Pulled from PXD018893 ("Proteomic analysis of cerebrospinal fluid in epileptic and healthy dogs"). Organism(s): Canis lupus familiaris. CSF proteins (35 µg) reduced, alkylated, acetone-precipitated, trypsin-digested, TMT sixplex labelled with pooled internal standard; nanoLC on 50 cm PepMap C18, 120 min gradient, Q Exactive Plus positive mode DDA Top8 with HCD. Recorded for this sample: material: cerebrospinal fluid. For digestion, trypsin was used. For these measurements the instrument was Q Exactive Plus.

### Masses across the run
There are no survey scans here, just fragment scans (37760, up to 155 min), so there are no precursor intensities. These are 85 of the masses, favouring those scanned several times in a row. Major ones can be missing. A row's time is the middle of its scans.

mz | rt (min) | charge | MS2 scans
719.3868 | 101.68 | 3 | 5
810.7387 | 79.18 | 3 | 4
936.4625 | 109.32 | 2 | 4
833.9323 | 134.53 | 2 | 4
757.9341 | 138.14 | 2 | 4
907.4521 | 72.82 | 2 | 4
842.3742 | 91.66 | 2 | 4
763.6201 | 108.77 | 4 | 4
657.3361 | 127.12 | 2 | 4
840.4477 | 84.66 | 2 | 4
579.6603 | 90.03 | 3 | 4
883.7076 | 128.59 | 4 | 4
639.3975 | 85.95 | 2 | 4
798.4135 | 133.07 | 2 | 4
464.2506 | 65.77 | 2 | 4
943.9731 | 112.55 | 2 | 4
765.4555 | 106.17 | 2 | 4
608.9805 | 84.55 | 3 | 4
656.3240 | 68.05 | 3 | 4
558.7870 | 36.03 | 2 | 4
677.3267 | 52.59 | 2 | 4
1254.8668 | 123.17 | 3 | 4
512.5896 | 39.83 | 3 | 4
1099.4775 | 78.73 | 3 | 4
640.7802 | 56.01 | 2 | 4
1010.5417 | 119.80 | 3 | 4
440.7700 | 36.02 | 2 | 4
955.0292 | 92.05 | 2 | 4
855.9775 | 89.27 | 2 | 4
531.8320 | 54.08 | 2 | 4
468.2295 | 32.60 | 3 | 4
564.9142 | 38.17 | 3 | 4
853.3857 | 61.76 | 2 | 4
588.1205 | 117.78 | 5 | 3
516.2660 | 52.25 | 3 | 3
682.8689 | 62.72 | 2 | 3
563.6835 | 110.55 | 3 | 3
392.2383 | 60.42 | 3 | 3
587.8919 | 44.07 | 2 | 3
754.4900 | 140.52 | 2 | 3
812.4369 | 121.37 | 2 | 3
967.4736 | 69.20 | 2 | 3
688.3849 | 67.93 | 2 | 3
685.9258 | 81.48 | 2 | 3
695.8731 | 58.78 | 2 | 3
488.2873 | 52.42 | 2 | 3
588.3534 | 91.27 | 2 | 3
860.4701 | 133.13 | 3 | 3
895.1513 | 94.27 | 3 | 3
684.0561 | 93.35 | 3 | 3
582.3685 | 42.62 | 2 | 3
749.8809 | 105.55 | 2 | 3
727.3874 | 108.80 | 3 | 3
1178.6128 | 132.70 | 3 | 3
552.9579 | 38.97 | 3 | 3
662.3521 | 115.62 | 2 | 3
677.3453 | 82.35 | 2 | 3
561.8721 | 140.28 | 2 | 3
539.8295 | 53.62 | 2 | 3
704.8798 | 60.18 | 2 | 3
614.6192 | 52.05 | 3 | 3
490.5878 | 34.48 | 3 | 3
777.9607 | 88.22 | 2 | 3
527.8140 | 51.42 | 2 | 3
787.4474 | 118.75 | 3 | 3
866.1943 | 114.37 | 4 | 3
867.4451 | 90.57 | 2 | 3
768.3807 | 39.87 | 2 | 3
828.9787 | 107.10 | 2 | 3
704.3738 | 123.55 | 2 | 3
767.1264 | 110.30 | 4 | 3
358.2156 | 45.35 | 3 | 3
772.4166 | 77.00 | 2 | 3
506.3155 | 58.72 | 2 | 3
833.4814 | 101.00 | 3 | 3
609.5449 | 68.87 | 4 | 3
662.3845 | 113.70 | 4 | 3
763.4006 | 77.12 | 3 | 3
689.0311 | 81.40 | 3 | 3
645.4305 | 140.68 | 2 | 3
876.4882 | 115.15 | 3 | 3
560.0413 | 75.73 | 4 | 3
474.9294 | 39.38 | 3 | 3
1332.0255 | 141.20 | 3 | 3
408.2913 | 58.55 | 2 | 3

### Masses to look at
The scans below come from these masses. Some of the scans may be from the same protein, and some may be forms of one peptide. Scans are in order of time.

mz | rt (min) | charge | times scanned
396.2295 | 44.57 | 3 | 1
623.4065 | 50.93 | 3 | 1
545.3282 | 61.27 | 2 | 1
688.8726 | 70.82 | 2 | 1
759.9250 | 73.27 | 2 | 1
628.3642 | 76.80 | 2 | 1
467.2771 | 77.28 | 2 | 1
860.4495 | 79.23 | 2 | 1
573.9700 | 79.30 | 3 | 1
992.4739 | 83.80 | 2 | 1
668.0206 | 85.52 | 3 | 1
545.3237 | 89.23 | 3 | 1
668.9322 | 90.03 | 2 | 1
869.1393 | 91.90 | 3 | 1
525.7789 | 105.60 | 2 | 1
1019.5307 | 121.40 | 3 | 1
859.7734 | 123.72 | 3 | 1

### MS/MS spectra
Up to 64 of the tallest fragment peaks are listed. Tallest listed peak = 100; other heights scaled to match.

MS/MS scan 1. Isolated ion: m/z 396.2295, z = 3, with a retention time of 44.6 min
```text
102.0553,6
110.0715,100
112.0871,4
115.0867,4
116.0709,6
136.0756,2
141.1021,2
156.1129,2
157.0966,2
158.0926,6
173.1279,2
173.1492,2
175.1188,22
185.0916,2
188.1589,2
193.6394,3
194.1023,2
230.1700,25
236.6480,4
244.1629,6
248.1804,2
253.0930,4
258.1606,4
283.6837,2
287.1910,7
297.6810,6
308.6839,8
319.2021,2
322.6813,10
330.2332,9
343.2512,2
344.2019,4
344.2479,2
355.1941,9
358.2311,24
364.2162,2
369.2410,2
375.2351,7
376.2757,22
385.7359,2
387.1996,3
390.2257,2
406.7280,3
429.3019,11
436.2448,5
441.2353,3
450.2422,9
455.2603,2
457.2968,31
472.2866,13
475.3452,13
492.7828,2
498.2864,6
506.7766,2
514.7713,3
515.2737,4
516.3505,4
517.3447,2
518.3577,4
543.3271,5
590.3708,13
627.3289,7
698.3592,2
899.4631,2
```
Marked peaks: y1 (175.1188); y3 (375.2351); y4 (472.2866); y4^2 (236.6480); y5 (543.3271); b1^2 (193.6394); b2^2 (258.1606); b3^2 (322.6813); b5^2 (406.7280); b6^2 (450.2422); y1-NH3 (158.0926); y4-NH3 (455.2603); b2-NH3 (498.2864); b3-NH3 (627.3289); b4-NH3 (698.3592); b6-H2O^2 (441.2353); parent-H2O^3 (390.2257); immonium E (102.0553); immonium R-NH3 (112.0871); intact tag (230.1700)
Best candidate: (+229.16)-REEAPSLR
P(correct): 99%
Source protein: Fibrinogen beta chain (FGB, A0A8C0SGZ1)

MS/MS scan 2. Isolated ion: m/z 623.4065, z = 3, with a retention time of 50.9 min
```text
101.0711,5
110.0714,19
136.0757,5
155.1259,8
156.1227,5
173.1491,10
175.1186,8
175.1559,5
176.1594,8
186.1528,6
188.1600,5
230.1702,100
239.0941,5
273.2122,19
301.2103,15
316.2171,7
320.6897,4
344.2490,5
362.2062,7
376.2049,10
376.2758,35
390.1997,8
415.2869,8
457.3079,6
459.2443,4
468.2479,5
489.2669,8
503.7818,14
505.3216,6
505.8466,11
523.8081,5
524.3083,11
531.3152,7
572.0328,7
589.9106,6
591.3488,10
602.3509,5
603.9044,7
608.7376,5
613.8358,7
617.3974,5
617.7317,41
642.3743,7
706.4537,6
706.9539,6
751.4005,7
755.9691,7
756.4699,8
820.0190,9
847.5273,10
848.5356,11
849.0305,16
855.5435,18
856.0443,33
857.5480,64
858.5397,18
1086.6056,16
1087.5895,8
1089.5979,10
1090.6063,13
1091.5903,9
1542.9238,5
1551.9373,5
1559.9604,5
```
Marked peaks: y1 (376.2758); y9^2 (706.4537); b1 (301.2103); b2 (457.3079); b5^2 (505.8466); b7^2 (603.9044); a1 (273.2122); parent-H2O^3 (617.3974); parent-NH3^3 (617.7317); immonium Q (101.0711); intact tag (230.1702); y9^2 13C (706.9539)
Best candidate: (+229.16)-ARPVK(+229.16)PVASQK(+229.16)
P(correct): 98%
Source protein: Fibrinogen beta chain (FGB, A0A8C0SGZ1)

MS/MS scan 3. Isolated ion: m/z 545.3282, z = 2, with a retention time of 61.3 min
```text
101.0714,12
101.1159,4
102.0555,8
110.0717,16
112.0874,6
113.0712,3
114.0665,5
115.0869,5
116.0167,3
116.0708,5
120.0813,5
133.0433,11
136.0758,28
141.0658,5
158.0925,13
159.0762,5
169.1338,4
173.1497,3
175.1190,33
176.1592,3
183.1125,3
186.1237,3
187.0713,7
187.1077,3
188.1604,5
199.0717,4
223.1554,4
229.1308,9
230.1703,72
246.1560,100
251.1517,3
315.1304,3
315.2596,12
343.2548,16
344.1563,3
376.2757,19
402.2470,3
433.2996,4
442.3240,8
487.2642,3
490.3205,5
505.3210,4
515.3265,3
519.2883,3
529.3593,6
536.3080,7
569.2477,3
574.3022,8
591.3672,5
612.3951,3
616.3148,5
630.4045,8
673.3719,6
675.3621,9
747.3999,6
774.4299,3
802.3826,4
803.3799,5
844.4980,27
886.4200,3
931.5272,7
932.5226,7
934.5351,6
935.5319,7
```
Marked peaks: y1 (175.1190); y2 (246.1560); y7 (747.3999); b1 (343.2548); b2 (442.3240); b3 (529.3593); b4 (630.4045); b6 (844.4980); y1-NH3 (158.0925); y2-NH3 (229.1308); y3-NH3 (344.1563); b4-H2O (612.3951); a1 (315.2596); immonium R-NH3 (112.0874); intact tag (230.1703)
Best candidate: (+229.16)-IVSTVDAR
P(correct): 99%
Source protein: Fibrinogen beta chain (FGB, A0A8C0SGZ1)

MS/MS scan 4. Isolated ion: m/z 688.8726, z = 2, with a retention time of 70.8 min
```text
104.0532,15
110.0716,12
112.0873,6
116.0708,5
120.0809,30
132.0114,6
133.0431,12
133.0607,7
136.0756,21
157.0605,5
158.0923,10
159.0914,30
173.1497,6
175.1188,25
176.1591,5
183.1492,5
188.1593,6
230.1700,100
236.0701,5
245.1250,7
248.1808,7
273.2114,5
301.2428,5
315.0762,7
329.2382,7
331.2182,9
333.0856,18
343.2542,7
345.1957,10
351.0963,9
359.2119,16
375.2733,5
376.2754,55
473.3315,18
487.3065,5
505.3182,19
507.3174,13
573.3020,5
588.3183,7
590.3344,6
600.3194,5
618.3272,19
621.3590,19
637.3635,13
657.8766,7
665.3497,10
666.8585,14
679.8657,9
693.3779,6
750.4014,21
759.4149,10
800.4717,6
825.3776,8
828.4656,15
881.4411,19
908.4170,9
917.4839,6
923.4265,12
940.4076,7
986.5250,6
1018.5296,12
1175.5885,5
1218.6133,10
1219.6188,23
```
Marked peaks: y1 (175.1188); y6 (759.4149); y8 (917.4839); y9 (1018.5296); b1 (359.2119); b4 (618.3272); b6 (828.4656); y1-NH3 (158.0923); y2-NH3 (245.1250); b4-H2O (600.3194); a1 (331.2182); a4 (590.3344); a6 (800.4717); parent-H2O^2 (679.8657); immonium R-NH3 (112.0873); immonium W (159.0914); intact tag (230.1700)
Best candidate: (+229.16)-ETGTPIWTSR
P(correct): 99%
Source protein: Seizure 6-like protein (A0A8C0TS43)

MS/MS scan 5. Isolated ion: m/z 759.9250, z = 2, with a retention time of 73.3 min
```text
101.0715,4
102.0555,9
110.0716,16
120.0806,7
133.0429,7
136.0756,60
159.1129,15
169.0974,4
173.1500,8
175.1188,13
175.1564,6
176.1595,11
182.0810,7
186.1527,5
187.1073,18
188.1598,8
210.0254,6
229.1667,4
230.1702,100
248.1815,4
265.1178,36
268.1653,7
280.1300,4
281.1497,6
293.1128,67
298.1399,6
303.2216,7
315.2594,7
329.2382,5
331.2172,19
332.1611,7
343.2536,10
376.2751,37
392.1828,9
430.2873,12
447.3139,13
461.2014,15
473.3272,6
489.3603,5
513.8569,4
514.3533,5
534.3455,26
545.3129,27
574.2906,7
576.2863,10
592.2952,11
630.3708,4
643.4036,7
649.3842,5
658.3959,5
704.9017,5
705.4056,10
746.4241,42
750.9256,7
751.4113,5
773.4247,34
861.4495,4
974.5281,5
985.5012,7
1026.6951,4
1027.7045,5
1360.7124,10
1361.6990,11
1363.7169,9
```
Marked peaks: y1 (376.2751); y2 (447.3139); y3 (534.3455); y5 (746.4241); y6 (861.4495); y7 (974.5281); b1 (331.2172); b2 (430.2873); b3 (545.3129); b4 (658.3959); b5 (773.4247); b7 (985.5012); a1 (303.2216); parent-H2O^2 (750.9256); parent-NH3^2 (751.4113); intact tag (230.1702)
Best candidate: (+229.16)-TVDLDPDSAK(+229.16)
P(correct): 99%
Source protein: Macrophage colony-stimulating factor 1 (A0A8C0NBF9)

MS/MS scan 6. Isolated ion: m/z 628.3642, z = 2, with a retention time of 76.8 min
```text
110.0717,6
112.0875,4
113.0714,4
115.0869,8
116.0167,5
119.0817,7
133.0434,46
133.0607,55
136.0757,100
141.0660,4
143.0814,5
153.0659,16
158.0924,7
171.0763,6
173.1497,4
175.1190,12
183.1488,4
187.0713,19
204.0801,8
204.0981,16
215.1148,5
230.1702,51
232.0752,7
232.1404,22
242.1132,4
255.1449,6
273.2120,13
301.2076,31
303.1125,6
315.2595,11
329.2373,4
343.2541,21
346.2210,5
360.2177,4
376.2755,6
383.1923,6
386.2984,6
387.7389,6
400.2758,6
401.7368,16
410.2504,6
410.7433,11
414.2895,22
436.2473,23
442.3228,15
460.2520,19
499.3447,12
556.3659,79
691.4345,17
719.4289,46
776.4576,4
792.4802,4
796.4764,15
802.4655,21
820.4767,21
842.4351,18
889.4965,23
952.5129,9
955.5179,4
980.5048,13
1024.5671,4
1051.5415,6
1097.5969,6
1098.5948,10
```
Marked peaks: y1 (175.1190); y2 (232.1404); y4 (460.2520); y8 (842.4351); y9 (955.5179); b1 (301.2076); b2 (414.2895); b6 (796.4764); y1-NH3 (158.0924); y2-NH3 (215.1148); a1 (273.2120); a2 (386.2984); immonium R-NH3 (112.0875); intact tag (230.1702)
Best candidate: (+229.16)-ALPLGDVEGR
P(correct): 99%
Source protein: Macrophage colony-stimulating factor 1 (A0A8C0NBF9)

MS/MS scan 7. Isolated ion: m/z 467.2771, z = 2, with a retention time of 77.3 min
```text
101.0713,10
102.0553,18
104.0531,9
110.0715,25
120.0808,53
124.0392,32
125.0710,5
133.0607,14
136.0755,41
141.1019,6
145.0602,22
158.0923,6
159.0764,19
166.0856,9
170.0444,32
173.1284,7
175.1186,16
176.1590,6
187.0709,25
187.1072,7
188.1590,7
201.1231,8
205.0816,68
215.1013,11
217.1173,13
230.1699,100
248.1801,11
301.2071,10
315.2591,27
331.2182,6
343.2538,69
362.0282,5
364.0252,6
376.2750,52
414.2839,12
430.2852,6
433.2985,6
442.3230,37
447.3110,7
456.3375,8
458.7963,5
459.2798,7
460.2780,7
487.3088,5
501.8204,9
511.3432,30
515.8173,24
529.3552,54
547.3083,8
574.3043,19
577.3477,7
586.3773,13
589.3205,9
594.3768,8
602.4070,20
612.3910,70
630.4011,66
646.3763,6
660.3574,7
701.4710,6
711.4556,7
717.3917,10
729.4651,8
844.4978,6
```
Compared with scan 3, this peptide measures about 156.10 Da lighter. Shared peaks include scan 3's b1, b2, b3, b4 and b6.
Marked peaks: y2 (205.0816); b1 (343.2538); b2 (442.3230); b3 (529.3552); b4 (630.4011); b5 (729.4651); b6 (844.4978); y2-H2O (187.0709); b3-H2O (511.3432); b4-H2O (612.3910); b5-H2O (711.4556); a1 (315.2591); a4 (602.4070); a5 (701.4710); intact tag (230.1699)
Best candidate: (+229.16)-IVSTVDA
P(correct): 99%
Source protein: Fibrinogen beta chain (FGB, A0A8C0SGZ1)

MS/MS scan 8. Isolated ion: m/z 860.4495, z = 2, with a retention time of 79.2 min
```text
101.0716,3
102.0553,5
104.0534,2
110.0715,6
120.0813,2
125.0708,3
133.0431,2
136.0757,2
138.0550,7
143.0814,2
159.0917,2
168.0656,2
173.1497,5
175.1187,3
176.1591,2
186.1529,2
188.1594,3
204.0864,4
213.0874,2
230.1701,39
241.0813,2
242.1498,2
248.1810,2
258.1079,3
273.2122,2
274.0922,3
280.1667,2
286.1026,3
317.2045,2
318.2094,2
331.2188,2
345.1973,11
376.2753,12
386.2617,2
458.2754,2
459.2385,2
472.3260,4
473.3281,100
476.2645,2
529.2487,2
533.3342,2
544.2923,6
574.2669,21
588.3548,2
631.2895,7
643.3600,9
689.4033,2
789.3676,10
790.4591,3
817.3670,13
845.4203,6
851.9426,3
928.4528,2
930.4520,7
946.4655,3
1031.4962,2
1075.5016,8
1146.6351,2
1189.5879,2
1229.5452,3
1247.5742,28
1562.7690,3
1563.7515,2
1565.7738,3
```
Marked peaks: y1 (376.2753); y2 (473.3281); y3 (588.3548); y4 (689.4033); y8 (1146.6351); b1 (345.1973); b2 (459.2385); b3 (574.2669); b4 (631.2895); b5 (817.3670); b6 (930.4520); b7 (1031.4962); b9 (1247.5742); a1 (317.2045); a5 (789.3676); parent-NH3^2 (851.9426); int(DP) (213.0874); immonium W (159.0917); intact tag (230.1701)
Best candidate: (+229.16)-DNDGWITTDPK(+229.16)
P(correct): 99%
Source protein: Fibrinogen beta chain (FGB, A0A8C0SGZ1)

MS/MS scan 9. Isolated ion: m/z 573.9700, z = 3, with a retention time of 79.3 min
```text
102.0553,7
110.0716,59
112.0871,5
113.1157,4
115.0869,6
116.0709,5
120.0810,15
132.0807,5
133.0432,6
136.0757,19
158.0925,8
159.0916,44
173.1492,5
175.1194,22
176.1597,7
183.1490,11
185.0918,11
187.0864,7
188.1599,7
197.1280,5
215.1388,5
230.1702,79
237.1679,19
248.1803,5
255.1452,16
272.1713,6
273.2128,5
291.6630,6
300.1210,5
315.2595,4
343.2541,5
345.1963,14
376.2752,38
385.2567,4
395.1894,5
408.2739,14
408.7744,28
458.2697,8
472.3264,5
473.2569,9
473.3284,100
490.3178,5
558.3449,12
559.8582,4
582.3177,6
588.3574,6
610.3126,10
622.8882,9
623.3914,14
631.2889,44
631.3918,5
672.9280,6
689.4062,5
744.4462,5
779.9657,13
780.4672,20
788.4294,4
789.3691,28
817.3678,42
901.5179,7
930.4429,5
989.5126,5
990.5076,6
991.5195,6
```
The same neutral mass as scan 8, in a different charge state and at about the same time. The peaks in common include scan 8's b1, b4, b5, b6, y1, y2, y3 and y4.
Marked peaks: y1 (376.2752); y2 (473.3284); y2^2 (237.1679); y3 (588.3574); y4 (689.4062); b1 (345.1963); b4 (631.2889); b5 (817.3678); b6 (930.4429); a5 (789.3691); immonium W (159.0916); intact tag (230.1702)
Best candidate: (+229.16)-DNDGWITTDPK(+229.16)
P(correct): 99%
Source protein: Fibrinogen beta chain (FGB, A0A8C0SGZ1)

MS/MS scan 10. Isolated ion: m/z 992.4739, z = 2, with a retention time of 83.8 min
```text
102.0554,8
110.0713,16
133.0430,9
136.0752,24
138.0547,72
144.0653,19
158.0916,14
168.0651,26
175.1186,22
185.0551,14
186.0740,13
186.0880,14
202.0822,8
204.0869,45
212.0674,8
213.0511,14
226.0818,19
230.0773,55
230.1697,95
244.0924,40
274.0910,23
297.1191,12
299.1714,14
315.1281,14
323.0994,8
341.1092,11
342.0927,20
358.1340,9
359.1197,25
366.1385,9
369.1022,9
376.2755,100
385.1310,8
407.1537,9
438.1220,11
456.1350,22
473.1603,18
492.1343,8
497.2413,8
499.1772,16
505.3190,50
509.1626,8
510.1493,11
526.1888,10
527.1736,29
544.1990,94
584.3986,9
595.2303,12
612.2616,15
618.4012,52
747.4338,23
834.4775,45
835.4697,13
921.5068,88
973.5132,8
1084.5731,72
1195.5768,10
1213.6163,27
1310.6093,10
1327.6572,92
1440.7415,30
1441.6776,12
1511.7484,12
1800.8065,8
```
Marked peaks: y1 (376.2755); y2 (505.3190); y3 (618.4012); y5 (834.4775); y6 (921.5068); y7 (1084.5731); y8 (1213.6163); y9 (1327.6572); y10 (1440.7415); b2 (230.0773); b3 (359.1197); b4 (473.1603); b5 (544.1990); b2-H2O (212.0674); b2-NH3 (213.0511); b3-H2O (341.1092); b3-NH3 (342.0927); b4-NH3 (456.1350); b5-H2O (526.1888); b5-NH3 (527.1736); a2 (202.0822); int(NA-CO) (158.0916); int(NA) (186.0880); int(NE-H2O) (226.0818); int(NE) (244.0924); int(ENA-H2O) (297.1191); int(NAI) (299.1714); int(ENA) (315.1281); int(NEN) (358.1340); int(NEY) (407.1537); immonium E (102.0554); immonium Y (136.0752); intact tag (230.1697)
Best candidate: DNENAINEYSSELEK(+229.16)
P(correct): 99%
Source protein: Fibrinogen beta chain (FGB, A0A8C0SGZ1)

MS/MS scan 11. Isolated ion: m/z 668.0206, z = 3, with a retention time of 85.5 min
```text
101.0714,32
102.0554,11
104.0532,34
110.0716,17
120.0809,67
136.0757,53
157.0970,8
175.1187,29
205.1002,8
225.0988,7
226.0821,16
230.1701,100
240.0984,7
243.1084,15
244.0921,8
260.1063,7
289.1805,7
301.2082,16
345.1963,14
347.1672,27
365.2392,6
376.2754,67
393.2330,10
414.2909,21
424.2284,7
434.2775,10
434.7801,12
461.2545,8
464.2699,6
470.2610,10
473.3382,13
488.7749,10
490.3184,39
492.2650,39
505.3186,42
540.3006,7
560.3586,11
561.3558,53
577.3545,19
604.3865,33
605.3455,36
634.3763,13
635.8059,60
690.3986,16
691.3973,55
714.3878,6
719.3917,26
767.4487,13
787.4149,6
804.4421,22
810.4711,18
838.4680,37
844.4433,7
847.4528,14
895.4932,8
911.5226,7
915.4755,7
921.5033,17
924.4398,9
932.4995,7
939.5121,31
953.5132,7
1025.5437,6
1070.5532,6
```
Marked peaks: y1 (376.2754); y2 (490.3184); y3 (561.3558); y4 (690.3986); y5 (804.4421); y6 (932.4995); b1 (301.2082); b2 (414.2909); b3 (577.3545); b4 (634.3763); b5 (691.3973); b6 (838.4680); b7 (939.5121); b8 (1070.5532); y5-NH3 (787.4149); y6-NH3 (915.4755); b7-H2O (921.5033); a6 (810.4711); a7 (911.5226); int(NE-H2O) (226.0821); int(QN) (243.1084); int(NE) (244.0921); int(MQ) (260.1063); immonium Q (101.0714); immonium E (102.0554); immonium M (104.0532); immonium F (120.0809); immonium Y (136.0757); intact tag (230.1701)
Best candidate: (+229.16)-ALYGGFTMQNEANK(+229.16)
P(correct): 99%
Source protein: Fibrinogen beta chain (FGB, A0A8C0SGZ1)
Probable second peptide in the scan: (+229.16)-DFINQQADAYVEK(+229.16) [z=3] - b2 (492.2650); y2 (505.3186); y3 (604.3865); b3 (605.3455); b4 (719.3917); y4 (767.4487); b5 (847.4528); y6 (953.5132)

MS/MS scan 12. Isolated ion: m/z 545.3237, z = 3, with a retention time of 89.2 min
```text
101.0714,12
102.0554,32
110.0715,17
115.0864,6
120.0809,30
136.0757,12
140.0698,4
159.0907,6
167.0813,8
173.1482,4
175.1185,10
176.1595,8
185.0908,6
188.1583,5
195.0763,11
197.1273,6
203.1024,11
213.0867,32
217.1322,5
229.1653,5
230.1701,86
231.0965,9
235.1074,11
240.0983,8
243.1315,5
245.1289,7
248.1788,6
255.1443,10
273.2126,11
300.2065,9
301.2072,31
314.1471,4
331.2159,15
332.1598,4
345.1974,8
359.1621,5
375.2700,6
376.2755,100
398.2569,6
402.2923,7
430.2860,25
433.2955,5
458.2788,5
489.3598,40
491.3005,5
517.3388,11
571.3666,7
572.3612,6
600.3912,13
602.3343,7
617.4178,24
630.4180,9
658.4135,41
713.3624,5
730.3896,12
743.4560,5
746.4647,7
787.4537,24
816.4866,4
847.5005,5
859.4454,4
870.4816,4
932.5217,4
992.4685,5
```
Marked peaks: y1 (376.2755); y2 (489.3598); y3 (617.4178); y4 (746.4647); y5 (847.5005); b1 (301.2072); b2 (398.2569); b4 (658.4135); b5 (787.4537); y3-NH3 (600.3912); a1 (273.2126); a3 (517.3388); a4 (630.4180); int(ET-CO) (203.1024); int(ET-H2O) (213.0867); int(PF-CO) (217.1322); int(ET) (231.0965); int(LE) (243.1315); int(PF) (245.1289); immonium Q (101.0714); immonium E (102.0554); immonium F (120.0809); intact tag (230.1701)
Best candidate: (+229.16)-APFLETEQLK(+229.16)
P(correct): 99%
Source protein: CD166 antigen (ALCAM, A0A8C0T4H7)

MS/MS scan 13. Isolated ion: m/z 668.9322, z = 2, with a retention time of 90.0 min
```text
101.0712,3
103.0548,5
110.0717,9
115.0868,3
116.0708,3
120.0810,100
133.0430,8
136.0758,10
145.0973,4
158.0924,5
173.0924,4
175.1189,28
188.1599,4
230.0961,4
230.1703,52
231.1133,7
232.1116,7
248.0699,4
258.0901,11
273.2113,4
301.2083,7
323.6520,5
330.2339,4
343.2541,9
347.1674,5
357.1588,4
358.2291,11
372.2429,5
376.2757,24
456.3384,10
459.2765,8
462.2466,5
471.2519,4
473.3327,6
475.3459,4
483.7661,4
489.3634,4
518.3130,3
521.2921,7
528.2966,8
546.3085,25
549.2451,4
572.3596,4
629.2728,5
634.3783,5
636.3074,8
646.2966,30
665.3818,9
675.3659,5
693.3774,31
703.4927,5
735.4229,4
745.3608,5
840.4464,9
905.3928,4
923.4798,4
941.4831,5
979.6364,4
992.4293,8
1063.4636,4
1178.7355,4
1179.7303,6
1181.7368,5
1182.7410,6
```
Marked peaks: y1 (376.2757); y2 (489.3634); y4 (703.4927); y6 (979.6364); b1 (358.2291); b2 (521.2921); b3 (634.3783); b4 (735.4229); a1 (330.2339); immonium Q (101.0712); immonium Y (136.0758); intact tag (230.1703)
Best candidate: (+229.16)-QYITLLK(+229.16)
P(correct): 85%
Source protein: Fibrinogen beta chain (FGB, A0A8C0SGZ1)

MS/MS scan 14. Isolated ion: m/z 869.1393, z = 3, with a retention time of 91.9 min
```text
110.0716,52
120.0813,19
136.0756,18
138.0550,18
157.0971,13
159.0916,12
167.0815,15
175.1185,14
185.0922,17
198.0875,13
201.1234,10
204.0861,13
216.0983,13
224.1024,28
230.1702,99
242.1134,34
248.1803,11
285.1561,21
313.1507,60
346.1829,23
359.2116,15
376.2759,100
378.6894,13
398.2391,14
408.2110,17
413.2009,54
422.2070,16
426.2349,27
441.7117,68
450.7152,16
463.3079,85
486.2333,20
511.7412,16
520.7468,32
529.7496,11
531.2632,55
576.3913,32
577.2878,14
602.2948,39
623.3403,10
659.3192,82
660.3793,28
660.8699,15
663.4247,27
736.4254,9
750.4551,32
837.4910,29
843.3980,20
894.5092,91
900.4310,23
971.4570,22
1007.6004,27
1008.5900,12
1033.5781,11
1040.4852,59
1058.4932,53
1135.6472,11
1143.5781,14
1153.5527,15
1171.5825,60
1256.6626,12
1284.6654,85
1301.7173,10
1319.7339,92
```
Marked peaks: y1 (376.2759); y2 (463.3079); y3 (576.3913); y4 (663.4247); y5 (750.4551); y6 (837.4910); y7 (894.5092); y8 (1007.6004); y10 (1135.6472); y12 (1319.7339); y12^2 (660.3793); b1 (359.2116); b3 (531.2632); b4 (602.2948); b5 (659.3192); b7 (843.3980); b8 (900.4310); b9 (971.4570); b10 (1058.4932); b11 (1171.5825); b12 (1284.6654); y12-H2O (1301.7173); b10-H2O (1040.4852); b11-H2O (1153.5527); a11 (1143.5781); a12 (1256.6626); int(PS-CO) (157.0971); int(PS-H2O) (167.0815); int(PS) (185.0922); int(SGA-H2O) (198.0875); int(SL) (201.1234); int(SGA) (216.0983); int(GPS-H2O) (224.1024); int(GPS) (242.1134); int(AGPS) (313.1507); int(PSGAL) (426.2349); intact tag (230.1702)
Best candidate: (+229.16)-EGDAGPSGASLLPSGALGSSSLSK(+229.16) isolated at M+2
P(correct): 99%
Source protein: Seizure 6-like protein (A0A8C0TS43)

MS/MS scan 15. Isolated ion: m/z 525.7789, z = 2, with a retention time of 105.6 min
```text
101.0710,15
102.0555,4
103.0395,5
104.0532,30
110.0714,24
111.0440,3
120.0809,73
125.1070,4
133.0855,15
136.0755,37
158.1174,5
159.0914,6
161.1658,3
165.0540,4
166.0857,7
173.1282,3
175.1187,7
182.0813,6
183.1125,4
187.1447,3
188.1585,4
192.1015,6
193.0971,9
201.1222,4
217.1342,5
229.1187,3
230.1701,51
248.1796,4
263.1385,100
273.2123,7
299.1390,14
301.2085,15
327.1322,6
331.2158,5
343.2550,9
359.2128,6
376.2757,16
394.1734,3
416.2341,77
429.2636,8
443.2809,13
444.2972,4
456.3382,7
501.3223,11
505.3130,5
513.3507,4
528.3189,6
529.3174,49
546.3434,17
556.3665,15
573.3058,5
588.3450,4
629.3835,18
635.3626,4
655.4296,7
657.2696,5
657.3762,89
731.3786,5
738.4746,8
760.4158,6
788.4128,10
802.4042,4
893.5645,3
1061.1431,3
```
Marked peaks: y1 (166.0857); y2 (263.1385); b1 (301.2085); b2 (416.2341); b3 (529.3174); b4 (657.3762); b5 (788.4128); a1 (273.2123); a3 (501.3223); a4 (629.3835); a5 (760.4158); int(DI-CO) (201.1222); int(DI) (229.1187); immonium Q (101.0710); immonium M (104.0532); immonium F (120.0809); intact tag (230.1701)
Best candidate: (+229.16)-ADIQMPF
P(correct): 95%
Source protein: CD166 antigen (ALCAM, A0A8C0T4H7)

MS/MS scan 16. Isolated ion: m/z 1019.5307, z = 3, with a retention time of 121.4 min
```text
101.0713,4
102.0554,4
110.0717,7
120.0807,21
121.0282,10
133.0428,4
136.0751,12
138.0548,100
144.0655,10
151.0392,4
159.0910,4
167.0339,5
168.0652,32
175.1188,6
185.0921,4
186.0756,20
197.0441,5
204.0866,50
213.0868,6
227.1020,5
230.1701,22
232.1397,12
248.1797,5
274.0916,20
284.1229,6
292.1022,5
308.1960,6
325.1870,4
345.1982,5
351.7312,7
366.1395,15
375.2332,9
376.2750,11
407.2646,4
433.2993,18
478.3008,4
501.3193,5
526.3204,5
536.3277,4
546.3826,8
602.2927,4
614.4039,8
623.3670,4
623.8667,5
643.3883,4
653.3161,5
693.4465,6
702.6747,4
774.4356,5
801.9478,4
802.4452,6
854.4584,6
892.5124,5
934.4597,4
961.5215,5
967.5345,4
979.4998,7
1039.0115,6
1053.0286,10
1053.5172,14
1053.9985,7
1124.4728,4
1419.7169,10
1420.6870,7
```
Marked peaks: y1 (175.1188); y3 (375.2332); y13 (1419.7169); y19^2 (1039.0115); b3 (501.3193); b4 (614.4039); b6 (892.5124); y12-NH3^2 (653.3161); b7-H2O (961.5215); immonium Q (101.0713); immonium E (102.0554); immonium F (120.0807); immonium Y (136.0751); intact tag (230.1701)
Best candidate: (+229.16)-SALLYDSLQTESVPFEGLLSEGN(+0.98)SIR isolated at M+1
P(correct): 40%
Could also be: (+229.16)-DLRGEMTLPTGHERRPSLSC(+57.02)STLGR isolated at M+1 (10%)
Source protein: Seizure 6-like protein (A0A8C0TS43), if the peptide is right

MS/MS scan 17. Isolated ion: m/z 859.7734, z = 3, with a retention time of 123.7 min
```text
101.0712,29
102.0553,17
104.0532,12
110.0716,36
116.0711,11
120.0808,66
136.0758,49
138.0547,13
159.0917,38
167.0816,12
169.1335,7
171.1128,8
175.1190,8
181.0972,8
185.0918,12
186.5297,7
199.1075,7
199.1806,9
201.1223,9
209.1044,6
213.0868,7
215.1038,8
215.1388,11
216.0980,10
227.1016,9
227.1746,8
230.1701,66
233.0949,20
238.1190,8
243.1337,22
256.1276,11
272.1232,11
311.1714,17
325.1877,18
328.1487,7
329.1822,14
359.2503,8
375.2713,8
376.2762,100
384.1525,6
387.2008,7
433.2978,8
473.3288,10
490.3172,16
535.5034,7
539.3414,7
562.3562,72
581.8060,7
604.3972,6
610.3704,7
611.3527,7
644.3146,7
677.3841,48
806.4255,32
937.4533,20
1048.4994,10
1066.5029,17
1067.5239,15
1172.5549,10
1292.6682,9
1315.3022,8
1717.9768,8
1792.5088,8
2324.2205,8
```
Marked peaks: y1 (376.2762); y2 (562.3562); y3 (677.3841); y4 (806.4255); y5 (937.4533); y6 (1066.5029); y8 (1292.6682); b2 (201.1223); b3 (329.1822); b11 (1172.5549); y1-NH3 (359.2503); y6-H2O (1048.4994); b3-H2O (311.1714); int(GPT-H2O) (238.1190); int(GPT) (256.1276); int(PTE) (328.1487); immonium Q (101.0712); immonium E (102.0553); immonium M (104.0532); immonium W (159.0917); intact tag (230.1701)
Best candidate: ISQLTNMGPTELLIEMEDWK(+229.16)
P(correct): 99%
Source protein: Fibrinogen beta chain (FGB, A0A8C0SGZ1)

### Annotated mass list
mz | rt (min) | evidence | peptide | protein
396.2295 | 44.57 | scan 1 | (+229.16)-REEAPSLR | FGB
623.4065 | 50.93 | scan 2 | (+229.16)-ARPVK(+229.16)PVASQK(+229.16) | FGB
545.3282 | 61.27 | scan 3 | (+229.16)-IVSTVDAR | FGB
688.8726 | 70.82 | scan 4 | (+229.16)-ETGTPIWTSR | Seizure 6-like protein (A0A8C0TS43)
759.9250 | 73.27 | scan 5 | (+229.16)-TVDLDPDSAK(+229.16) | Macrophage colony-stimulating factor 1 (A0A8C0NBF9)
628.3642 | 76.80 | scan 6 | (+229.16)-ALPLGDVEGR | Macrophage colony-stimulating factor 1 (A0A8C0NBF9)
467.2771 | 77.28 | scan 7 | (+229.16)-IVSTVDA | FGB
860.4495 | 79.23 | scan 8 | (+229.16)-DNDGWITTDPK(+229.16) | FGB
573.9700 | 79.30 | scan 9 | (+229.16)-DNDGWITTDPK(+229.16) | FGB
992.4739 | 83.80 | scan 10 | DNENAINEYSSELEK(+229.16) | FGB
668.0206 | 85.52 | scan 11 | (+229.16)-ALYGGFTMQNEANK(+229.16) | FGB
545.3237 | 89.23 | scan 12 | (+229.16)-APFLETEQLK(+229.16) | ALCAM
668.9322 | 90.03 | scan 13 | (+229.16)-QYITLLK(+229.16) | FGB
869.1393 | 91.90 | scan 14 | (+229.16)-EGDAGPSGASLLPSGALGSSSLSK(+229.16) isolated at M+2 | Seizure 6-like protein (A0A8C0TS43)
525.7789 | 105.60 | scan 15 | (+229.16)-ADIQMPF | ALCAM
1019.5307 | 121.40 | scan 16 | (+229.16)-SALLYDSLQTESVPFEGLLSEGN(+0.98)SIR isolated at M+1 (only a guess) | Seizure 6-like protein (A0A8C0TS43), if the peptide is right
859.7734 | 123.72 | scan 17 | ISQLTNMGPTELLIEMEDWK(+229.16) | FGB

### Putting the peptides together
- Scans 1, 2, 3, 7, 8, 9, 10, 11, 13 and 17: 9 peptides of Fibrinogen beta chain (FGB, A0A8C0SGZ1). These scans cover residues 41-48, 57-64, 77-87, 150-156, 168-182, 333-352, 358-371 and 415-425 of its 495 residues.
- Scans 4 and 14: 2 peptides of Seizure 6-like protein (A0A8C0TS43). These scans cover residues 75-98 and 882-891 of its 1099 residues. Scan 16 may belong here too.
- Scans 5 and 6: 2 peptides of Macrophage colony-stimulating factor 1 (A0A8C0NBF9). These scans cover residues 668-677 and 862-871 of its 983 residues.
- Scans 12 and 15: 2 peptides of CD166 antigen (ALCAM, A0A8C0T4H7). These scans cover residues 143-152 and 212-218 of its 583 residues.